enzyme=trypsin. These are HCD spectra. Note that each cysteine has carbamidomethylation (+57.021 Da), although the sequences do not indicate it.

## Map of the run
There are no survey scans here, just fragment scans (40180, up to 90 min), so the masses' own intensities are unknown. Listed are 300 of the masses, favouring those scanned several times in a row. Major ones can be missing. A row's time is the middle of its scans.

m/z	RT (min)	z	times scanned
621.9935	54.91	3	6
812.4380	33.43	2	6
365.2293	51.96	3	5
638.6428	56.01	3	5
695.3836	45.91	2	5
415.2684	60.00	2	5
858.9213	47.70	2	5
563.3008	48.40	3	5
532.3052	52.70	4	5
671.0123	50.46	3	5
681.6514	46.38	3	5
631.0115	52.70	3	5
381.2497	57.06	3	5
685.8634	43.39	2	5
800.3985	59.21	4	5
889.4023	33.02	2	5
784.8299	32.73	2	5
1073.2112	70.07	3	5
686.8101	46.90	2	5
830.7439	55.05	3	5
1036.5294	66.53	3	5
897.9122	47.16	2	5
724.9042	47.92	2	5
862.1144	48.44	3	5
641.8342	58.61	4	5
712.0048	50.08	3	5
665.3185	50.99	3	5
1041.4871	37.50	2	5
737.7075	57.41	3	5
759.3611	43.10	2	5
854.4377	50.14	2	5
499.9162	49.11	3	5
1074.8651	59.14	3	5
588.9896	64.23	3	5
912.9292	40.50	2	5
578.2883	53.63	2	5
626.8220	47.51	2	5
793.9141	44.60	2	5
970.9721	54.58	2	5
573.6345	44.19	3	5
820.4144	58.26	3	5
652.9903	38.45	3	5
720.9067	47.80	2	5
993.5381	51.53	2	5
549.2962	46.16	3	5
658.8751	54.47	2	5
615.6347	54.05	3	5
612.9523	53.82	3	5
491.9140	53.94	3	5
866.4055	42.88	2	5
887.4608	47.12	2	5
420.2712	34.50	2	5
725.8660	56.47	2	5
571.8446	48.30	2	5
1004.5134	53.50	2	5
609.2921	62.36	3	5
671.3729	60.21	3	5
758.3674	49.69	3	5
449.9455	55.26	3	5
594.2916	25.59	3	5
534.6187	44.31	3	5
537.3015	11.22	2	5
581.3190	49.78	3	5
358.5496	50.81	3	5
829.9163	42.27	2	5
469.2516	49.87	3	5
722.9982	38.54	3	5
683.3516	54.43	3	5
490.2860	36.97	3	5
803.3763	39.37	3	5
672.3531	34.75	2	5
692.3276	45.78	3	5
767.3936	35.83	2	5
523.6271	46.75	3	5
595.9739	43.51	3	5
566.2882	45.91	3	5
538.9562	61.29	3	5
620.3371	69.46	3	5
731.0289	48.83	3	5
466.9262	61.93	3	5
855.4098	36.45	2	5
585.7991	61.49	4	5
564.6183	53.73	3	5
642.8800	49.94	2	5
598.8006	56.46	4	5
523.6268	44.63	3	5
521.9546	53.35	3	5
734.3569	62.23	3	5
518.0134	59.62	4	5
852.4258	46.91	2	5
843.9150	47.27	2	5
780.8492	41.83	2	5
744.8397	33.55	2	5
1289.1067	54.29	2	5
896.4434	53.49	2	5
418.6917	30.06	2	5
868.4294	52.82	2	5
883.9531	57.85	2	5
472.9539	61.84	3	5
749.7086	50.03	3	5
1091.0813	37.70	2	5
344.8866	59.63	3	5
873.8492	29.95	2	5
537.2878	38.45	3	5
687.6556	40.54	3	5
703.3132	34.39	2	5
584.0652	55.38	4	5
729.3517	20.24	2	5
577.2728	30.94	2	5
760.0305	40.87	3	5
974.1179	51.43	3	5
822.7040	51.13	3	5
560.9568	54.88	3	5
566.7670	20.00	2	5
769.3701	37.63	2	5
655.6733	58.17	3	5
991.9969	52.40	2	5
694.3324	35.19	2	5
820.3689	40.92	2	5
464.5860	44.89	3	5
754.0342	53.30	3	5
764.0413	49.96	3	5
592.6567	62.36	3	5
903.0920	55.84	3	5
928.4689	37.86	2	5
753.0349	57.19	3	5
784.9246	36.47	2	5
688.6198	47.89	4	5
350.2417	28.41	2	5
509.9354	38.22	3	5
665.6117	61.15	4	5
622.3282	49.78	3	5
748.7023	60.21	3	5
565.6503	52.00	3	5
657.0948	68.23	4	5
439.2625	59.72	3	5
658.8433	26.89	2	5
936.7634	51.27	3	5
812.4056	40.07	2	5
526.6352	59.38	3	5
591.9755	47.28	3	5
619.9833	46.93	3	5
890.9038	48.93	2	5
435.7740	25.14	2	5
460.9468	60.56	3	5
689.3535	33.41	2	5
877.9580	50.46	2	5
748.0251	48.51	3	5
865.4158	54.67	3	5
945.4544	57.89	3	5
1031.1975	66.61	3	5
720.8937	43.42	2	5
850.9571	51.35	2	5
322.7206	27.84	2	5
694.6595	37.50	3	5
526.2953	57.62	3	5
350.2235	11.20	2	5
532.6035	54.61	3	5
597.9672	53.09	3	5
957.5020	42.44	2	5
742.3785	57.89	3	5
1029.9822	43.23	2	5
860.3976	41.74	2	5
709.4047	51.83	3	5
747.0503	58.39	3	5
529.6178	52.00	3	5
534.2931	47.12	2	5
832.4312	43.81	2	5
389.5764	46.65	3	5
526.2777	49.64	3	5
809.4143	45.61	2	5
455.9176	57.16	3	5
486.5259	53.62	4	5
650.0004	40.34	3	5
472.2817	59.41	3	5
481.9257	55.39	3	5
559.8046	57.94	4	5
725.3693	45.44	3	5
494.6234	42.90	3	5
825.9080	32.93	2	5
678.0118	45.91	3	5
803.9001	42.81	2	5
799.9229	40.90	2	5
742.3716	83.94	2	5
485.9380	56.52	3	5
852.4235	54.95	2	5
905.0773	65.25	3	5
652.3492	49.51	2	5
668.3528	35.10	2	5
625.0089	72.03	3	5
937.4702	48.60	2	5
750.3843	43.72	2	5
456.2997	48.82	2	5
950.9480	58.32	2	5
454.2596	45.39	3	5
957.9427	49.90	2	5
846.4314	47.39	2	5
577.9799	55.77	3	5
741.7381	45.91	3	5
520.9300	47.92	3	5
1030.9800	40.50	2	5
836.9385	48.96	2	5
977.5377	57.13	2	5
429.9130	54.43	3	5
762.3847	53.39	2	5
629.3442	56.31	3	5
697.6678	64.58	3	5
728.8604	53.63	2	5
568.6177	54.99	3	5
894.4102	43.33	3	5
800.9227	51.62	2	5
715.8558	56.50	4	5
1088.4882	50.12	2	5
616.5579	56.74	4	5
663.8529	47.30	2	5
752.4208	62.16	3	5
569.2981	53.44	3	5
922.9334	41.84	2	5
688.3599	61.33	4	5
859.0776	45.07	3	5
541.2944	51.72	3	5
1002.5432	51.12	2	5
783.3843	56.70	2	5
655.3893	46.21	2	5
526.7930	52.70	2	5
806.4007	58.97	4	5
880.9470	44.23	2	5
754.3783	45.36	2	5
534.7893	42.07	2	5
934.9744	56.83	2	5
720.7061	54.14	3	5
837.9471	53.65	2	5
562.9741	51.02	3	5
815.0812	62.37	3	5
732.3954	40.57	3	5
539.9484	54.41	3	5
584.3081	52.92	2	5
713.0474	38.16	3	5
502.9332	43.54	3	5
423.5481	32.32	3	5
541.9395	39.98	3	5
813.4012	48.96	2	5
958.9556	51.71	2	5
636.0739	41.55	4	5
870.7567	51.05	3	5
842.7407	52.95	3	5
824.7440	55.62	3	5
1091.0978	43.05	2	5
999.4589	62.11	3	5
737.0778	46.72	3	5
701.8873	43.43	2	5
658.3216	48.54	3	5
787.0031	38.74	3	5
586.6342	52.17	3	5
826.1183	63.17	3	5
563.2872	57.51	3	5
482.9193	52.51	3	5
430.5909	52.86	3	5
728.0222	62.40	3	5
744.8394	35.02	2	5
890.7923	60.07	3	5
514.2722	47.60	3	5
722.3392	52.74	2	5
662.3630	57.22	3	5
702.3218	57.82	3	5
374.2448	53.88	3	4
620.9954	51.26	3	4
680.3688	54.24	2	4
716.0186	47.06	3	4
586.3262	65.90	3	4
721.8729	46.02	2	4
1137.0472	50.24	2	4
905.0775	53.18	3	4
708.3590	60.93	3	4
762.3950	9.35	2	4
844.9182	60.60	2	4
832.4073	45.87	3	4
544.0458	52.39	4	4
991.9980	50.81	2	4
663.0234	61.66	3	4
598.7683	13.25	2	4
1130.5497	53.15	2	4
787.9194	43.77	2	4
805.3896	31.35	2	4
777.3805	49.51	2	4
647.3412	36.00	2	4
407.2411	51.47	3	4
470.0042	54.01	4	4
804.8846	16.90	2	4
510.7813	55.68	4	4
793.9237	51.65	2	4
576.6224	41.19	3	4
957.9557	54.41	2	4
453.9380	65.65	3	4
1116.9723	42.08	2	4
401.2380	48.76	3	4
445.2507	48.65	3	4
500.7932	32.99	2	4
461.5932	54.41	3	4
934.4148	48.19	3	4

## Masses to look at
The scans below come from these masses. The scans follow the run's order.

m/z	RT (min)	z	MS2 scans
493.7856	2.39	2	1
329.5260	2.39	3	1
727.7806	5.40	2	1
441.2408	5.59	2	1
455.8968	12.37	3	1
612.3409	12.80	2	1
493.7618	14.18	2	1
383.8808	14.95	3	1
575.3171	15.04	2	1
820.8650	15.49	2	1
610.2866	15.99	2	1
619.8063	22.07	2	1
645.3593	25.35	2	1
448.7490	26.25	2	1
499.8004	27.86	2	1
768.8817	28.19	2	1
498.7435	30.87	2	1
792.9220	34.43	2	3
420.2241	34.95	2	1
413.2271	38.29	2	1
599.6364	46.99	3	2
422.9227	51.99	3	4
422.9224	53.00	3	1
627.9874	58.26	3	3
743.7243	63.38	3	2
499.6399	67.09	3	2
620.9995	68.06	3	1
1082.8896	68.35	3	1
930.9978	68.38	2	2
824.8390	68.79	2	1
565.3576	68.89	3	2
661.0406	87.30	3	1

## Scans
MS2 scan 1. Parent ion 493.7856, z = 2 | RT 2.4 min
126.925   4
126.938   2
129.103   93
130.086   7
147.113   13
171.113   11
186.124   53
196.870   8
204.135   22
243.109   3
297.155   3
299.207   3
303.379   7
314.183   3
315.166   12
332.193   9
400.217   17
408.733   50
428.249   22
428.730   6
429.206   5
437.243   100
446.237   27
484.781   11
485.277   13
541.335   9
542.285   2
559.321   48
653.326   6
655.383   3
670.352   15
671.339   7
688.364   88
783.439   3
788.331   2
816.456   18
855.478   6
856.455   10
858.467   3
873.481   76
Matches:
1. IGKELNQGK (confidence 99%)
Fragment assignments: y1-H2O = 129.103, y1-NH3 = 130.086, y1 = 147.113, b2 = 171.113, y2-H2O = 186.124, y2 = 204.135, internal NQ = 243.109, b3 = 299.207, y3-H2O = 314.183, y3-NH3 = 315.166, y3 = 332.193, y7-NH3++ = 400.217, y7++ = 408.733, b4 = 428.249, y8-NH3++ = 428.730, y4-NH3 = 429.206, y8++ = 437.243, y4 = 446.237, precursor-H2O++ = 484.781, precursor-NH3++ = 485.277, b5 = 541.335, y5 = 559.321, b6 = 655.383, y6-H2O = 670.352, y6-NH3 = 671.339, y6 = 688.364, b7 = 783.439, y7 = 816.456, y8-NH3 = 856.455, y8 = 873.481

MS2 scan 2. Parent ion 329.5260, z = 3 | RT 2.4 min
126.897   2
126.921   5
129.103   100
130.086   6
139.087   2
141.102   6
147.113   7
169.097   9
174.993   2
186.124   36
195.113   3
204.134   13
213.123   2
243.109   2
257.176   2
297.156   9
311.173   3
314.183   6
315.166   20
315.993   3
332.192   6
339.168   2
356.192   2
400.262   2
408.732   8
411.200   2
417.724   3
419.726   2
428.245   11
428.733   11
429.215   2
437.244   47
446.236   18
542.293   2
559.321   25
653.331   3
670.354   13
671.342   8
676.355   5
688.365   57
The same neutral mass as scan 1, in a different charge state and at about the same time. The peaks in common include that scan's y1, y2, y3, y4, y5, y6, y7++ and y8++.
Matches:
1. IGKELNQGK (confidence 99%)
Fragment assignments: y1-H2O = 129.103, y1-NH3 = 130.086, b3-H2O++ = 141.102, y1 = 147.113, y2-H2O = 186.124, y2 = 204.134, internal NQ = 243.109, y3-H2O = 314.183, y3-NH3 = 315.166, y3 = 332.192, internal LNQ = 356.192, y7++ = 408.732, b4 = 428.245, y8-NH3++ = 428.733, y4-NH3 = 429.215, y8++ = 437.244, y4 = 446.236, y5-NH3 = 542.293, y5 = 559.321, y6-H2O = 670.354, y6-NH3 = 671.342, y6 = 688.365

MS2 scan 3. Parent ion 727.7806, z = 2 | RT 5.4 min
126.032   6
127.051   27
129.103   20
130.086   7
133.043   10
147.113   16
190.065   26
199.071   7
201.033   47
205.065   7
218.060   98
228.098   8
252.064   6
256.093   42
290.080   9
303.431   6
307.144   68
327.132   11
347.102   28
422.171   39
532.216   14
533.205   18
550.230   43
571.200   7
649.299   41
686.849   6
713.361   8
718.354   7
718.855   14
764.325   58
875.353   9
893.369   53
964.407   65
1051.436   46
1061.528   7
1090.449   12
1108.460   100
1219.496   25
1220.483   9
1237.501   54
Matches:
1. GCEGSAEDVQDCK (confidence 99%)
Fragment assignments: y1-H2O = 129.103, y1-NH3 = 130.086, imm. C(cam) = 133.043, y1 = 147.113, a2 = 190.065, b2 = 218.060, internal CE = 290.080, y2 = 307.144, b3 = 347.102, y3 = 422.171, y4-H2O = 532.216, y4-NH3 = 533.205, y4 = 550.230, y5 = 649.299, y6 = 764.325, y7-H2O = 875.353, y7 = 893.369, y8 = 964.407, y9 = 1051.436, y10-H2O = 1090.449, y10 = 1108.460, y11-H2O = 1219.496, y11-NH3 = 1220.483, y11 = 1237.501

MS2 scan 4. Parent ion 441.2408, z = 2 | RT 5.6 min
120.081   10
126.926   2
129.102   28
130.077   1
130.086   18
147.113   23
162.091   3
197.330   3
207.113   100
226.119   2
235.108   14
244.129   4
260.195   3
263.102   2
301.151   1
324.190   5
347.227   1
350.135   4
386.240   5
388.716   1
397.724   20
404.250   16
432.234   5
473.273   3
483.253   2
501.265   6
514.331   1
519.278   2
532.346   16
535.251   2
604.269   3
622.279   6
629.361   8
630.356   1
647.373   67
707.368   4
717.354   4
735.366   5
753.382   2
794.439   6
Matches:
1. SFDKGSLK (confidence 99%)
Fragment assignments: imm. F = 120.081, y1-H2O = 129.102, y1-NH3 = 130.086, y1 = 147.113, a2 = 207.113, b2 = 235.108, internal DK = 244.129, y2 = 260.195, internal FD = 263.102, internal DKG = 301.151, y6++ = 324.190, y3 = 347.227, b3 = 350.135, y4-H2O = 386.240, y7-H2O++ = 388.716, y7++ = 397.724, y4 = 404.250, precursor-H2O++ = 432.234, y5-H2O = 514.331, y5 = 532.346, b5 = 535.251, b6-H2O = 604.269, b6 = 622.279, y6-H2O = 629.361, y6 = 647.373, a7 = 707.368, b7-H2O = 717.354, b7 = 735.366, y7 = 794.439

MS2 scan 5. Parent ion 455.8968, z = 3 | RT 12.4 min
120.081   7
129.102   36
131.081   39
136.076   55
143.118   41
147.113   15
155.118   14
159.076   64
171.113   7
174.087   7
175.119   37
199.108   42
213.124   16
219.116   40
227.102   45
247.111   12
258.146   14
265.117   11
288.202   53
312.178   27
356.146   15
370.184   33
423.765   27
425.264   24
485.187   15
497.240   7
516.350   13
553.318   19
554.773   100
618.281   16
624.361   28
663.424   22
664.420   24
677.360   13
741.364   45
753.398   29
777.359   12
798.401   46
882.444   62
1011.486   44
Matches:
1. SAVPEEEAQIHR (confidence 99%)
Fragment assignments: a2 = 131.081, internal AV-CO = 143.118, b2 = 159.076, internal AV = 171.113, y1 = 175.119, internal PE-CO = 199.108, internal PE = 227.102, b3 = 258.146, y2 = 312.178, internal PEE = 356.146, y9+++ = 370.184, y3 = 425.264, internal PEEE = 485.187, y8-H2O++ = 497.240, y4 = 553.318, y9++ = 554.773, y5 = 624.361, y6 = 753.398, y7 = 882.444, y8 = 1011.486

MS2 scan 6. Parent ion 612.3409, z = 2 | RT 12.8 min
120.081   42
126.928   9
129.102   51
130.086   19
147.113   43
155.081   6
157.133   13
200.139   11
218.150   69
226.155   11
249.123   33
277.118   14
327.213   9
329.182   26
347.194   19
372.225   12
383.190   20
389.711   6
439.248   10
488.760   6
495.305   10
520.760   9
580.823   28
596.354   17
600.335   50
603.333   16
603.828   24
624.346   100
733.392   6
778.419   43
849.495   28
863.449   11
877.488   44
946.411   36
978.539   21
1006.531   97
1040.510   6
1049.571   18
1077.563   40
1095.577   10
Matches:
1. RGIPAEPGVEAK (confidence 99%)
Fragment assignments: y1-H2O = 129.102, y1-NH3 = 130.086, y1 = 147.113, internal PG = 155.081, y2-H2O = 200.139, y2 = 218.150, b3 = 327.213, y3-H2O = 329.182, y3 = 347.194, internal EPGV = 383.190, b8++ = 389.711, b9++ = 439.248, b5 = 495.305, a6 = 596.354, y6 = 600.335, precursor-H2O++ = 603.333, precursor-NH3++ = 603.828, b6 = 624.346, b8 = 778.419, a9 = 849.495, b9 = 877.488, a10 = 978.539, b10 = 1006.531, y11-H2O = 1049.571, b11 = 1077.563

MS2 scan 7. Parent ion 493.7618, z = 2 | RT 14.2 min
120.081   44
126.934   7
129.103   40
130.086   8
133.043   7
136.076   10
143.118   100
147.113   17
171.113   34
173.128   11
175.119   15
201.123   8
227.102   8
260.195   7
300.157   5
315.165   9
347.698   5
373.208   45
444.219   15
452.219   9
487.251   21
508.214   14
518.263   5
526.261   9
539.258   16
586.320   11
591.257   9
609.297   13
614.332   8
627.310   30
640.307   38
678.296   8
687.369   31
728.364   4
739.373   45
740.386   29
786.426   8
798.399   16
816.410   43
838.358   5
Matches:
1. GLETVNPEK (confidence 99%)
Fragment assignments: y1-H2O = 129.103, y1-NH3 = 130.086, a2 = 143.118, y1 = 147.113, b2 = 171.113, internal TV-CO = 173.128, internal TV = 201.123, internal PE = 227.102, b3 = 300.157, internal TVN = 315.165, y3 = 373.208, y4 = 487.251, y5 = 586.320, y6 = 687.369, y7-H2O = 798.399, y7 = 816.410

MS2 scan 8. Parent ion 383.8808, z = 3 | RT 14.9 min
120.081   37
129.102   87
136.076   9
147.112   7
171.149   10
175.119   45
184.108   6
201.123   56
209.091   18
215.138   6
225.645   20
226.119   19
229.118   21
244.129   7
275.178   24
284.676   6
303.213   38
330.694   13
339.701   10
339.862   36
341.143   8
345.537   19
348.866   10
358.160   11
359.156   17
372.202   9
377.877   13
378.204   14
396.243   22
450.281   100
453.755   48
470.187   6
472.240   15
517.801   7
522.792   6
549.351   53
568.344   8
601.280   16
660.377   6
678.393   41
Matches:
1. DKDLEVFKR (confidence 99%)
Fragment assignments: imm. F = 120.081, y1 = 175.119, internal DL-CO = 201.123, y3++ = 225.645, b2-H2O = 226.119, internal DL = 229.118, b2 = 244.129, y4++ = 275.178, y2 = 303.213, y5-H2O++ = 330.694, y5++ = 339.701, b3-H2O = 341.143, y8+++ = 345.537, internal DLE = 358.160, b3 = 359.156, precursor-H2O+++ = 377.877, precursor-NH3+++ = 378.204, y6++ = 396.243, y3 = 450.281, y7++ = 453.755, b4 = 472.240, y8++ = 517.801, y4 = 549.351, b5 = 601.280, y5-H2O = 660.377, y5 = 678.393

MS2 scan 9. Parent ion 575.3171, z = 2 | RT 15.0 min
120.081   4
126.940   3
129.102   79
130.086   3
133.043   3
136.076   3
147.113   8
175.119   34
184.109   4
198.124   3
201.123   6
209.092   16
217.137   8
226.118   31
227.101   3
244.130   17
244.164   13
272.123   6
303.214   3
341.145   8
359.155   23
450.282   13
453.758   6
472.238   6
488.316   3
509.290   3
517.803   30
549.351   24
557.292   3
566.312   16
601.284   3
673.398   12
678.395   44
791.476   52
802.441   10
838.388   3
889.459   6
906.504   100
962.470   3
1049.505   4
The same neutral mass as scan 8, at another charge and at about the same time. Recurring here: that scan's b5, y1, y2, y3, y4, y5, y7++ and y8++.
Matches:
1. DKDLEVFKR (confidence 99%)
Fragment assignments: imm. F = 120.081, y1 = 175.119, b2-H2O = 226.118, b2-NH3 = 227.101, b2 = 244.130, y2 = 303.214, b3-H2O = 341.145, b3 = 359.155, y3 = 450.282, y7++ = 453.758, b4 = 472.238, y8-NH3++ = 509.290, y8++ = 517.803, y4 = 549.351, precursor-H2O++ = 566.312, b5 = 601.284, y5 = 678.395, y6 = 791.476, y7 = 906.504

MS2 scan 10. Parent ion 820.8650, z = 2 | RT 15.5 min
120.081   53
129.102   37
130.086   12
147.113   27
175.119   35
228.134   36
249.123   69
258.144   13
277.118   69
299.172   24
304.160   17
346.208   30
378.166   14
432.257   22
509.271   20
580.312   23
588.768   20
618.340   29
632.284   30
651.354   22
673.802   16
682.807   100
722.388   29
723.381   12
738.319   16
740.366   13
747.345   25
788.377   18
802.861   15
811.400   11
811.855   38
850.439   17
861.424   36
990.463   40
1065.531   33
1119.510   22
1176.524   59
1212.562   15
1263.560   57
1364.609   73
Matches:
1. FETSGEENEWKER (confidence 99%)
Fragment assignments: imm. F = 120.081, y1 = 175.119, a2 = 249.123, internal KE = 258.144, b2 = 277.118, y2 = 304.160, b3 = 378.166, y3 = 432.257, y9++ = 588.768, y4 = 618.340, y10++ = 632.284, y11-H2O++ = 673.802, y11++ = 682.807, y12-H2O++ = 738.319, precursor-H2O++ = 811.855, y6 = 861.424, y7 = 990.463, y8 = 1119.510, y9 = 1176.524, y10 = 1263.560, y11 = 1364.609

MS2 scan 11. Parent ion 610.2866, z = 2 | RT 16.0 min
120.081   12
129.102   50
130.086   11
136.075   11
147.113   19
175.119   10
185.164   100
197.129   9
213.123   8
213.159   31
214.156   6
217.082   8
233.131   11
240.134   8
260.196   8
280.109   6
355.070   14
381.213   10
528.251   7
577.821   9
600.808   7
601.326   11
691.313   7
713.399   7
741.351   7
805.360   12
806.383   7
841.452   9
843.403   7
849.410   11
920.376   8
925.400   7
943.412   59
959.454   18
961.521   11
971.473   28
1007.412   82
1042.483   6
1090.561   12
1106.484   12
Matches:
1. IVSDNYM(ox)YAK (confidence 99%)
Fragment assignments: y1-H2O = 129.102, y1-NH3 = 130.086, imm. Y = 136.075, y1 = 147.113, a2 = 185.164, b2 = 213.159, y3 = 381.213, y4 = 528.251, y5 = 691.313, y6-CH4SO = 741.351, y6 = 805.360, y7 = 920.376, y8-CH4SO = 943.412, y8 = 1007.412, y9-CH4SO = 1042.483, y9 = 1106.484

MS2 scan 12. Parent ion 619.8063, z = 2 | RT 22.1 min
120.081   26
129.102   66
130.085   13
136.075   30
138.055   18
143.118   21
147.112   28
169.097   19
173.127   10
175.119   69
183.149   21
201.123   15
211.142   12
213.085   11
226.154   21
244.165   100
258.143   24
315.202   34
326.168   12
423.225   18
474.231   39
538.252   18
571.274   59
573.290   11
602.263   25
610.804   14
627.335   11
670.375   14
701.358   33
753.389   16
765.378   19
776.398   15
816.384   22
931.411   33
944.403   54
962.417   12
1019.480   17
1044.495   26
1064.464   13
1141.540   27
Matches:
1. PPLDDGAVPSDR (confidence 99%)
Fragment assignments: y1 = 175.119, b4 = 423.225, y4 = 474.231, b5 = 538.252, y11++ = 571.274, precursor-H2O++ = 610.804, y7 = 701.358, b8 = 765.378, y8 = 816.384, y9 = 931.411, y10 = 1044.495, y11 = 1141.540

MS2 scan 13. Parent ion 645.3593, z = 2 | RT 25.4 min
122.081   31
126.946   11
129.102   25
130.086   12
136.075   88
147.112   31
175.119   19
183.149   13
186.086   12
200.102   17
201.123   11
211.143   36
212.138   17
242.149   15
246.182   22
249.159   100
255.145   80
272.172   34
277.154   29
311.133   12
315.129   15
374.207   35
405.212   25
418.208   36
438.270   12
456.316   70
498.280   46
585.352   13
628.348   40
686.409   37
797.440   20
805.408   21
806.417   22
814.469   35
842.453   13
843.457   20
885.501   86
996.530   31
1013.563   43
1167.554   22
Matches:
1. YLQAQTEPIVK (confidence 99%)
Fragment assignments: y1-H2O = 129.102, y1-NH3 = 130.086, imm. Y = 136.075, y1 = 147.112, internal PI-CO = 183.149, internal QA = 200.102, internal PI = 211.143, internal LQ = 242.149, y2 = 246.182, a2 = 249.159, b2 = 277.154, b3 = 405.212, y4 = 456.316, y9-H2O++ = 498.280, y5 = 585.352, y6 = 686.409, y7-NH3 = 797.440, y7 = 814.469, y8 = 885.501, y9-NH3 = 996.530, y9 = 1013.563

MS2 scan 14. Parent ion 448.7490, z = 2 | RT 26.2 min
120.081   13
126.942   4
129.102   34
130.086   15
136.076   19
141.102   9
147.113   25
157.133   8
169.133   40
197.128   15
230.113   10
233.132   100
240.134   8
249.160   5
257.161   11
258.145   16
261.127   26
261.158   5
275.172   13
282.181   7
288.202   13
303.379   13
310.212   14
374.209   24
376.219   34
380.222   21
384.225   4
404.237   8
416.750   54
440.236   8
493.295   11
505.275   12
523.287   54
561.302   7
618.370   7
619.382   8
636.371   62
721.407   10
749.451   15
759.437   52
Matches:
1. M(ox)LLFTQK (confidence 99%)
Fragment assignments: imm. F = 120.081, y1-H2O = 129.102, y1-NH3 = 130.086, y1 = 147.113, b2-CH4SO = 197.128, internal TQ = 230.113, a2 = 233.132, y2-H2O = 257.161, y2-NH3 = 258.145, b2 = 261.127, internal LF = 261.158, y2 = 275.172, b3-CH4SO = 310.212, b3 = 374.209, y3 = 376.219, precursor-CH4SO++ = 416.750, precursor-NH3++ = 440.236, y4-H2O = 505.275, y4 = 523.287, y5 = 636.371, y6 = 749.451

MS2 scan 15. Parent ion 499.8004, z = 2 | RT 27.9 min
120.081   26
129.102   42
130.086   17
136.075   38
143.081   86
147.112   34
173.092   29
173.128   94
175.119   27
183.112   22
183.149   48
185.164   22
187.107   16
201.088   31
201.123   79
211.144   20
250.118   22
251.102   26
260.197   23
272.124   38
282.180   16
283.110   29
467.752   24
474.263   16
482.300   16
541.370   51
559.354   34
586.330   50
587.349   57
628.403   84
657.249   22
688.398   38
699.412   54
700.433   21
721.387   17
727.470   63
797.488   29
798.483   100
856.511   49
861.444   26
Matches:
1. AAEVSPALLK (confidence 95%)
Fragment assignments: y1-H2O = 129.102, y1-NH3 = 130.086, b2 = 143.081, y1 = 147.112, y2 = 260.197, b3 = 272.124, internal PAL = 282.180, y5 = 541.370, y6 = 628.403, b8-H2O = 721.387, y7 = 727.470, y8 = 856.511

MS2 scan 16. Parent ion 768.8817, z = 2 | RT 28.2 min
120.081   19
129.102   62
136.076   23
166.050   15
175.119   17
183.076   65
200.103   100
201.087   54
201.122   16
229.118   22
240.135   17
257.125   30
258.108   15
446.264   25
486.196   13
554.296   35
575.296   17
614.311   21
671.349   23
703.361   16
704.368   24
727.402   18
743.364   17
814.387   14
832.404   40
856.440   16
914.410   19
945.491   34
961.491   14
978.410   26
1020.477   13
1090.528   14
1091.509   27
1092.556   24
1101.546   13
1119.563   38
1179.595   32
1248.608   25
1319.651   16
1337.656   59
Matches:
1. AQGTSFIEQEKVEA (confidence 99%)
Fragment assignments: imm. F = 120.081, b2-NH3 = 183.076, b2 = 200.103, y2-H2O = 201.087, internal VE-CO = 201.122, internal VE = 229.118, b3 = 257.125, internal EQ = 258.108, y4 = 446.264, y5 = 575.296, y6 = 703.361, y7-H2O = 814.387, y7 = 832.404, y8 = 945.491, b10 = 1091.509, y9 = 1092.556, y10 = 1179.595, y12-H2O = 1319.651, y12 = 1337.656

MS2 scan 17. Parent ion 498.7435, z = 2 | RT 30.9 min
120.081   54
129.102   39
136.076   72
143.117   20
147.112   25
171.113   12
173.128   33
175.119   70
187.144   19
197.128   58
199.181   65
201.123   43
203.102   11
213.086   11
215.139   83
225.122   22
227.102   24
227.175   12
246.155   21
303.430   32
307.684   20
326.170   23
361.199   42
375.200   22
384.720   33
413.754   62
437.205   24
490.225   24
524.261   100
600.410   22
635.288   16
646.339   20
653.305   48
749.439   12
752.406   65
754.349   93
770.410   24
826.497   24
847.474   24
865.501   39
Matches:
1. ELTEYWR (confidence 95%)
Fragment assignments: imm. Y = 136.076, y1 = 175.119, a2 = 215.139, b2-H2O = 225.122, b3-H2O = 326.170, y2 = 361.199, precursor-NH3++ = 490.225, y3 = 524.261, y4-H2O = 635.288, y4 = 653.305, y5 = 754.349

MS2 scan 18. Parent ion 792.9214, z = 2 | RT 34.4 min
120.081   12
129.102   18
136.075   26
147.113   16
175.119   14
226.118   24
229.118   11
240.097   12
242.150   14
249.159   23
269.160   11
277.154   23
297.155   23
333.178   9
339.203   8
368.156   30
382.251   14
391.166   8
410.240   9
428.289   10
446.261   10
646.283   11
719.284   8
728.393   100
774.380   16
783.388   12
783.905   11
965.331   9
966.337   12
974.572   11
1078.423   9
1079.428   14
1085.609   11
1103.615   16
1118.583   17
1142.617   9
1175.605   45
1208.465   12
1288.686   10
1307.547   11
Matches:
1. APGAIGPYNQAVIADK (confidence 90%)
Fragment assignments: y1-H2O = 129.102, imm. Y = 136.075, y1 = 147.113, b3 = 226.118, internal GAI = 242.150, a4 = 269.160, b4 = 297.155, y3 = 333.178, internal PGAI = 339.203, b5 = 410.240, y4 = 446.261, y10 = 1118.583, y11 = 1175.605, y12 = 1288.686

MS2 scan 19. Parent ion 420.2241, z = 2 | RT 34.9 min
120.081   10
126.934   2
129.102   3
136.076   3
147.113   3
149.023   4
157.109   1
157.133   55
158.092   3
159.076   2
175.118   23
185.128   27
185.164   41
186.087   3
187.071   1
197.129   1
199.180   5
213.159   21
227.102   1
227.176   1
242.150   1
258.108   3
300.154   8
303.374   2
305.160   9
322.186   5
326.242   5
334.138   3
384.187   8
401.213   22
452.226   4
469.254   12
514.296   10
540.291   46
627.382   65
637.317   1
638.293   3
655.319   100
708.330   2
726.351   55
Matches:
1. LADAFFR (confidence 99%)
Fragment assignments: imm. F = 120.081, y1-H2O = 157.109, a2 = 157.133, y1-NH3 = 158.092, internal AD-CO = 159.076, y1 = 175.118, b2 = 185.128, internal AD = 187.071, internal ADA = 258.108, b3 = 300.154, y2-NH3 = 305.160, y2 = 322.186, internal DAF = 334.138, y3-NH3 = 452.226, y3 = 469.254, y4 = 540.291, y5-NH3 = 638.293, y5 = 655.319, y6 = 726.351

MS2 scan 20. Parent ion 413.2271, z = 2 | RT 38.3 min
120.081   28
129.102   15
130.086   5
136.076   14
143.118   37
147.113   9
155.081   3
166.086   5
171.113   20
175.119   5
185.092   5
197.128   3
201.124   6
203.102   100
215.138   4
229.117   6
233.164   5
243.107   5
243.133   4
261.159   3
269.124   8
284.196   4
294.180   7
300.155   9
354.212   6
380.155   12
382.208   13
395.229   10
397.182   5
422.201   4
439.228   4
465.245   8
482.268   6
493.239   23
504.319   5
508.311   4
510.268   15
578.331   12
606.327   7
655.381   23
Matches:
1. AGPGNIIPS (confidence 75%)
Fragment assignments: y2-H2O = 185.092, y2 = 203.102, internal PGN = 269.124, b5-NH3 = 380.155, internal PGNI = 382.208, b5 = 397.182, a6 = 482.268, b6-NH3 = 493.239, b6 = 510.268, b7-NH3 = 606.327

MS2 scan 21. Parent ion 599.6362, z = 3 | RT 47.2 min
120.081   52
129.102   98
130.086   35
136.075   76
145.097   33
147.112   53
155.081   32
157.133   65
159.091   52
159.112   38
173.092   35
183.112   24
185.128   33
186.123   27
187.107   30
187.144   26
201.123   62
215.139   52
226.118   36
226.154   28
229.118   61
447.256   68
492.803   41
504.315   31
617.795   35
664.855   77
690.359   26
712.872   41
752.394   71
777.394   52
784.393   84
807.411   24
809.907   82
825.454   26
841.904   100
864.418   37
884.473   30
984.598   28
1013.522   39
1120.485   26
Matches:
1. IDAQLREYEDLM(ox)GVK at M+1 (confidence 60%)
Fragment assignments: y1-H2O = 129.102, y1-NH3 = 130.086, imm. Y = 136.075, y1 = 147.112, a2 = 201.123, b2 = 229.118, y13-CH4SO++ = 752.394, y13++ = 784.393, y14-CH4SO++ = 809.907, y14++ = 841.904

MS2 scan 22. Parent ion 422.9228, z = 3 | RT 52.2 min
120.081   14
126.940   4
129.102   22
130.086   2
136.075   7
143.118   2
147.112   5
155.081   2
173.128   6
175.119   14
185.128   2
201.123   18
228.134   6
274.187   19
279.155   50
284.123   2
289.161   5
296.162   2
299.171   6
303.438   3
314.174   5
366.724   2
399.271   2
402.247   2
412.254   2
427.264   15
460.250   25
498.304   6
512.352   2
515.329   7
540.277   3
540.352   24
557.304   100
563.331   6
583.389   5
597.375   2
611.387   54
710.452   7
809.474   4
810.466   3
Matches:
1. KGGLAIAVPGEVR (confidence 99%)
Fragment assignments: internal PG = 155.081, y1 = 175.119, internal LA = 185.128, internal GGL = 228.134, y2 = 274.187, y5++ = 279.155, internal PGE = 284.123, internal GGLA = 299.171, a5 = 399.271, b5 = 427.264, y4 = 460.250, a6 = 512.352, y5-NH3 = 540.277, b6 = 540.352, y5 = 557.304, a7 = 583.389, b7 = 611.387, b8 = 710.452

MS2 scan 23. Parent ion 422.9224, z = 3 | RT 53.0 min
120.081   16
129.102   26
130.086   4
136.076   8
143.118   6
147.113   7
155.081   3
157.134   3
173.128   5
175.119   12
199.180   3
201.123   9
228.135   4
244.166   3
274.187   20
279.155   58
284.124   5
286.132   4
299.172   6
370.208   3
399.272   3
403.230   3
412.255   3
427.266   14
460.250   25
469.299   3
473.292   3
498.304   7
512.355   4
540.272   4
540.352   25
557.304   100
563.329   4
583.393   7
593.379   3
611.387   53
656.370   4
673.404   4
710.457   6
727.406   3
Same precursor as scan 22. Recurring here: scan 22's b6, b7, b8, y1, y2, y4, y5 and y5++.
Matches:
1. KGGLAIAVPGEVR (confidence 99%)
Fragment assignments: internal PG = 155.081, y1 = 175.119, internal GGL = 228.135, y2 = 274.187, y5++ = 279.155, internal PGE = 284.124, internal GGLA = 299.172, a5 = 399.272, y3 = 403.230, b5 = 427.266, y4 = 460.250, a6 = 512.355, y5-NH3 = 540.272, b6 = 540.352, y5 = 557.304, a7 = 583.393, b7-H2O = 593.379, b7 = 611.387, y6 = 656.370, b8 = 710.457, y7 = 727.406

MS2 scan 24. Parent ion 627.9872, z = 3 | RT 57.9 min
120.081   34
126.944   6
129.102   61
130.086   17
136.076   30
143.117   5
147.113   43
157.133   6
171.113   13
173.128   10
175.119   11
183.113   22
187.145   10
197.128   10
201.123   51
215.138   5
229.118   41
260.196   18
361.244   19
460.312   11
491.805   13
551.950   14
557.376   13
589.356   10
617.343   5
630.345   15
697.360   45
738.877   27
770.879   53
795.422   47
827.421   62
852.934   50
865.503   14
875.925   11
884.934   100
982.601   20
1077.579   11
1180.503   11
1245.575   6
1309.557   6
Matches:
1. IDIM(ox)CRPDYIEVTLK (confidence 99%)
Fragment assignments: y1-H2O = 129.102, y1-NH3 = 130.086, imm. Y = 136.076, y1 = 147.113, internal TL-CO = 187.145, internal TL-H2O = 197.128, a2 = 201.123, internal TL = 215.138, b2 = 229.118, y2 = 260.196, y3 = 361.244, y4 = 460.312, y13+++ = 551.950, y5 = 589.356, y10++ = 617.343, y11++ = 697.360, y12-CH4SO++ = 738.877, y12++ = 770.879, y13-CH4SO++ = 795.422, y13++ = 827.421, y14-CH4SO++ = 852.934, y7 = 865.503, y14-H2O++ = 875.925, y14++ = 884.934, y9 = 1077.579, b9 = 1180.503

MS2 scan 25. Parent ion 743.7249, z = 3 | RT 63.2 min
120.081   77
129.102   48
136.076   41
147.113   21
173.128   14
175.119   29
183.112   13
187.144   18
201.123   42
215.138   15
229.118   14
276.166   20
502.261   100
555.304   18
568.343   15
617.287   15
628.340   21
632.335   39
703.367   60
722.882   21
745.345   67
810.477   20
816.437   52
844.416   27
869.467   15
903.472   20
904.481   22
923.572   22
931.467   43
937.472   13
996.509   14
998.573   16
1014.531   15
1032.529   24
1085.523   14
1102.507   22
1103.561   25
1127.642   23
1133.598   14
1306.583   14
Matches:
1. GKGNLGLGLIGFGNSVQDPETR (confidence 90%)
Fragment assignments: imm. F = 120.081, y1 = 175.119, y2 = 276.166, y4 = 502.261, y5 = 617.287, y6 = 745.345, b9 = 810.477, y7 = 844.416, b19-NH3++ = 904.481, b10 = 923.572, y10 = 1102.507, b12 = 1127.642, y12 = 1306.583

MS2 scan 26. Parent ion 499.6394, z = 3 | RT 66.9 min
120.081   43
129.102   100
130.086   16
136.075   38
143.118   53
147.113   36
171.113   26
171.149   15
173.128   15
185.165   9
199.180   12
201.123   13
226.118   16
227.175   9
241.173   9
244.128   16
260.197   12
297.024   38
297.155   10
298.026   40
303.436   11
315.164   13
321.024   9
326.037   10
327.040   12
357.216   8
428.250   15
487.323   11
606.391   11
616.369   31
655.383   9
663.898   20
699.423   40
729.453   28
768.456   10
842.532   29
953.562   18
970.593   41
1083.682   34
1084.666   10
Matches:
1. VADKIQLIENLLK (confidence 99%)
Fragment assignments: y1-H2O = 129.102, y1-NH3 = 130.086, a2 = 143.118, y1 = 147.113, b2 = 171.113, internal LI-CO = 199.180, internal LI = 227.175, internal DK = 244.128, y2 = 260.197, internal ADK = 315.164, internal DKI = 357.216, internal ADKI = 428.250, y4 = 487.323, y10++ = 606.391, y5 = 616.369, b6 = 655.383, y11++ = 663.898, y12++ = 699.423, y6 = 729.453, b7 = 768.456, y7 = 842.532, y8-NH3 = 953.562, y8 = 970.593, y9 = 1083.682

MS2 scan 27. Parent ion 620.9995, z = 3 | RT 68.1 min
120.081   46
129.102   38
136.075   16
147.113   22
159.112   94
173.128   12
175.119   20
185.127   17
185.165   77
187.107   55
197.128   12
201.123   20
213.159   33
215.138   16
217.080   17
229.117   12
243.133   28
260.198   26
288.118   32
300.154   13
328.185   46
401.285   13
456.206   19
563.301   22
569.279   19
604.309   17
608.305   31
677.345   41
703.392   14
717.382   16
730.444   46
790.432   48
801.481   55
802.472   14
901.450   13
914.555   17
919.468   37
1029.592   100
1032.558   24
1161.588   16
Matches:
1. SVSEALLELELNSTDLK (confidence 99%)
Fragment assignments: y1-H2O = 129.102, y1 = 147.113, a2 = 159.112, b2 = 187.107, y2 = 260.198, internal SEA = 288.118, b5-H2O = 456.206, y5 = 563.301, y6 = 677.345, y7 = 790.432, y8-H2O = 901.450, y8 = 919.468, y9 = 1032.558, y10 = 1161.588

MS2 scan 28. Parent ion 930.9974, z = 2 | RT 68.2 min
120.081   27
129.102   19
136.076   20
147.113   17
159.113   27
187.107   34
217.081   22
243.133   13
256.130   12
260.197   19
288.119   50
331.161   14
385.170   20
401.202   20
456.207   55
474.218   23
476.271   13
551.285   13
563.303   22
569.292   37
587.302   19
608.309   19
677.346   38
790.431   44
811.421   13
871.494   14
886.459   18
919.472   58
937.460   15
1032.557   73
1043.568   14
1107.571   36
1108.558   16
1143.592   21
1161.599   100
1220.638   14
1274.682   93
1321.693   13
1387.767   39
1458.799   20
The same neutral mass as scan 27, in a different charge state and at about the same time. Recurring here: that scan's y1, y2, y5, y6, y7, y8, y9 and y10.
Matches:
1. SVSEALLELELNSTDLK (confidence 99%)
Fragment assignments: y1-H2O = 129.102, y1 = 147.113, a2 = 159.113, b2 = 187.107, internal SE = 217.081, internal LE = 243.133, b3-H2O = 256.130, y2 = 260.197, internal SEA = 288.119, b4-H2O = 385.170, internal SEAL = 401.202, b5-H2O = 456.207, b5 = 474.218, y4 = 476.271, y5 = 563.303, b6-H2O = 569.292, b6 = 587.302, y6 = 677.346, y7 = 790.431, b8-H2O = 811.421, y8 = 919.472, y9 = 1032.557, y10-H2O = 1143.592, y10 = 1161.599, y11 = 1274.682, y12 = 1387.767, y13 = 1458.799

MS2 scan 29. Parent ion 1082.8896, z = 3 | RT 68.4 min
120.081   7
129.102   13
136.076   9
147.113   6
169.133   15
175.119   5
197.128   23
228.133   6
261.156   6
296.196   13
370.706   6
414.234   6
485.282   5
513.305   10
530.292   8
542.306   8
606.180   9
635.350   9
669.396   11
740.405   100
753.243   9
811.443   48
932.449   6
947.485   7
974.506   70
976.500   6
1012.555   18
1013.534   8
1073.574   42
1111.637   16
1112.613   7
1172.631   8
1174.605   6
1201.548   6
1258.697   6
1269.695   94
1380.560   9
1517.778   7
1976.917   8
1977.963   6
Matches:
1. VDKAVGVETLVFSCDQDLPVVYAPTGPVNR at M+1 (confidence 98%)
Fragment assignments: imm. F = 120.081, imm. Y = 136.076, internal PV-CO = 169.133, y1 = 175.119, internal PV = 197.128, internal AVG = 228.133, internal PVV = 296.196, y7++ = 370.706, b4 = 414.234, y4 = 485.282, b5 = 513.305, y5 = 542.306, y12++ = 635.350, b7 = 669.396, y7 = 740.405, y8 = 811.443, b17++ = 932.449, y9 = 974.506, y10 = 1073.574, b11 = 1111.637, y11 = 1172.631, b12 = 1258.697, y12 = 1269.695

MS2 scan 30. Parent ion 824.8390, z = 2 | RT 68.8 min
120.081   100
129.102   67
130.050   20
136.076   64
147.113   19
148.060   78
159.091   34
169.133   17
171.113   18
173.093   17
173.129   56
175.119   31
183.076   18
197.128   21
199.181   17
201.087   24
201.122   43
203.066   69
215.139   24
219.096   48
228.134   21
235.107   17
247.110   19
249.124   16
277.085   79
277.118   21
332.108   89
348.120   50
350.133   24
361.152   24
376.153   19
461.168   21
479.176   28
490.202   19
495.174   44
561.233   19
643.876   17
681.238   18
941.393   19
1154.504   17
Matches:
1. SDEFSDFLNVM(ox)EAE (confidence 99%)
Fragment assignments: imm. F = 120.081, y1-H2O = 130.050, y1 = 148.060, y2-H2O = 201.087, b2 = 203.066, y2 = 219.096, internal LN = 228.134, internal FS = 235.107, internal VM(ox) = 247.110, internal EF-CO = 249.124, internal M(ox)E = 277.085, internal EF = 277.118, b3 = 332.108, internal M(ox)EA = 348.120, internal FSD = 350.133, internal NVM(ox) = 361.152, internal VM(ox)E = 376.153, b4-H2O = 461.168, b4 = 479.176, y4 = 495.174, b6 = 681.238, b8 = 941.393, b10 = 1154.504

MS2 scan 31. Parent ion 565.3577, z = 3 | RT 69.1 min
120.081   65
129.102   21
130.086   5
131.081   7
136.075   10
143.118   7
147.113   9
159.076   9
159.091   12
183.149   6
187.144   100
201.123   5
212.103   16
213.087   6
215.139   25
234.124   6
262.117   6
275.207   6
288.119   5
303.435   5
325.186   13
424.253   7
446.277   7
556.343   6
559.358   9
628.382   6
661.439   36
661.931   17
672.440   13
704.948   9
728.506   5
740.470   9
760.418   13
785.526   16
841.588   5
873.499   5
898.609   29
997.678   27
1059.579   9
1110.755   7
Matches:
1. TLASPNIVIILIGNKK (confidence 99%)
Fragment assignments: y1-H2O = 129.102, y1-NH3 = 130.086, internal AS-CO = 131.081, y1 = 147.113, internal AS = 159.076, a2 = 187.144, internal PN = 212.103, b2 = 215.139, y2 = 275.207, internal PNI = 325.186, internal PNIV = 424.253, y4 = 446.277, y5 = 559.358, y12++ = 661.439, y6 = 672.440, y13++ = 704.948, y14++ = 740.470, y7 = 785.526, y8 = 898.609, y9 = 997.678, y10 = 1110.755

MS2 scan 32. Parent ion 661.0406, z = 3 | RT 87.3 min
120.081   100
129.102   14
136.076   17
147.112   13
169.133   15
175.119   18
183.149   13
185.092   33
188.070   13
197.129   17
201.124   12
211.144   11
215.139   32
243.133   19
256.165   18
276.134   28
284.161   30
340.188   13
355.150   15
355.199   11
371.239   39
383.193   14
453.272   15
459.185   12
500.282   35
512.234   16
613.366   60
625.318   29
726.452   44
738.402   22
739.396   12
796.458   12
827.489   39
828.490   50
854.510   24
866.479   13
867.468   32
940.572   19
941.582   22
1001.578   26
Matches:
1. ELPVGEEIIFQLIEPVR (confidence 99%)
Fragment assignments: imm. F = 120.081, internal PV-CO = 169.133, y1 = 175.119, internal LP-CO = 183.149, internal PV = 197.129, internal LP = 211.144, a2 = 215.139, b2 = 243.133, internal FQ = 276.134, b3 = 340.188, y3 = 371.239, internal PVGE = 383.193, internal LIEP = 453.272, y4 = 500.282, internal PVGEE = 512.234, y5 = 613.366, b6 = 625.318, y6 = 726.452, y7 = 854.510, y8 = 1001.578

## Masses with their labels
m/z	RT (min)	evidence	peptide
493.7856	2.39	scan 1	IGKELNQGK
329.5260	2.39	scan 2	IGKELNQGK
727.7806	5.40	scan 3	GCEGSAEDVQDCK
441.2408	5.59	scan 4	SFDKGSLK
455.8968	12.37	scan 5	SAVPEEEAQIHR
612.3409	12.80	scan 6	RGIPAEPGVEAK
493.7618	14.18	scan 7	GLETVNPEK
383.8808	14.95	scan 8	DKDLEVFKR
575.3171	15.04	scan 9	DKDLEVFKR
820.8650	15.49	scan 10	FETSGEENEWKER
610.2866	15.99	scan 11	IVSDNYM(ox)YAK
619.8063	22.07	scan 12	PPLDDGAVPSDR
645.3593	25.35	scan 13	YLQAQTEPIVK
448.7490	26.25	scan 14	M(ox)LLFTQK
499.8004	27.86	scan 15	AAEVSPALLK
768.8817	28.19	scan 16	AQGTSFIEQEKVEA
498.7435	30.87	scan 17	ELTEYWR
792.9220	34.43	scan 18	APGAIGPYNQAVIADK
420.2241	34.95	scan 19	LADAFFR
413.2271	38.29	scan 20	AGPGNIIPS (uncertain)
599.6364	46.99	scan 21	IDAQLREYEDLM(ox)GVK at M+1 (uncertain)
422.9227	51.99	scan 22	KGGLAIAVPGEVR
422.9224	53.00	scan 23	KGGLAIAVPGEVR
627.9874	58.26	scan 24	IDIM(ox)CRPDYIEVTLK
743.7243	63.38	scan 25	GKGNLGLGLIGFGNSVQDPETR
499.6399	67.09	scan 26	VADKIQLIENLLK
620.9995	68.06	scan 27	SVSEALLELELNSTDLK
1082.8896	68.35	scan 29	VDKAVGVETLVFSCDQDLPVVYAPTGPVNR at M+1
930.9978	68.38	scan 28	SVSEALLELELNSTDLK
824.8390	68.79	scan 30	SDEFSDFLNVM(ox)EAE
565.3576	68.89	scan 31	TLASPNIVIILIGNKK
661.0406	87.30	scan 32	ELPVGEEIIFQLIEPVR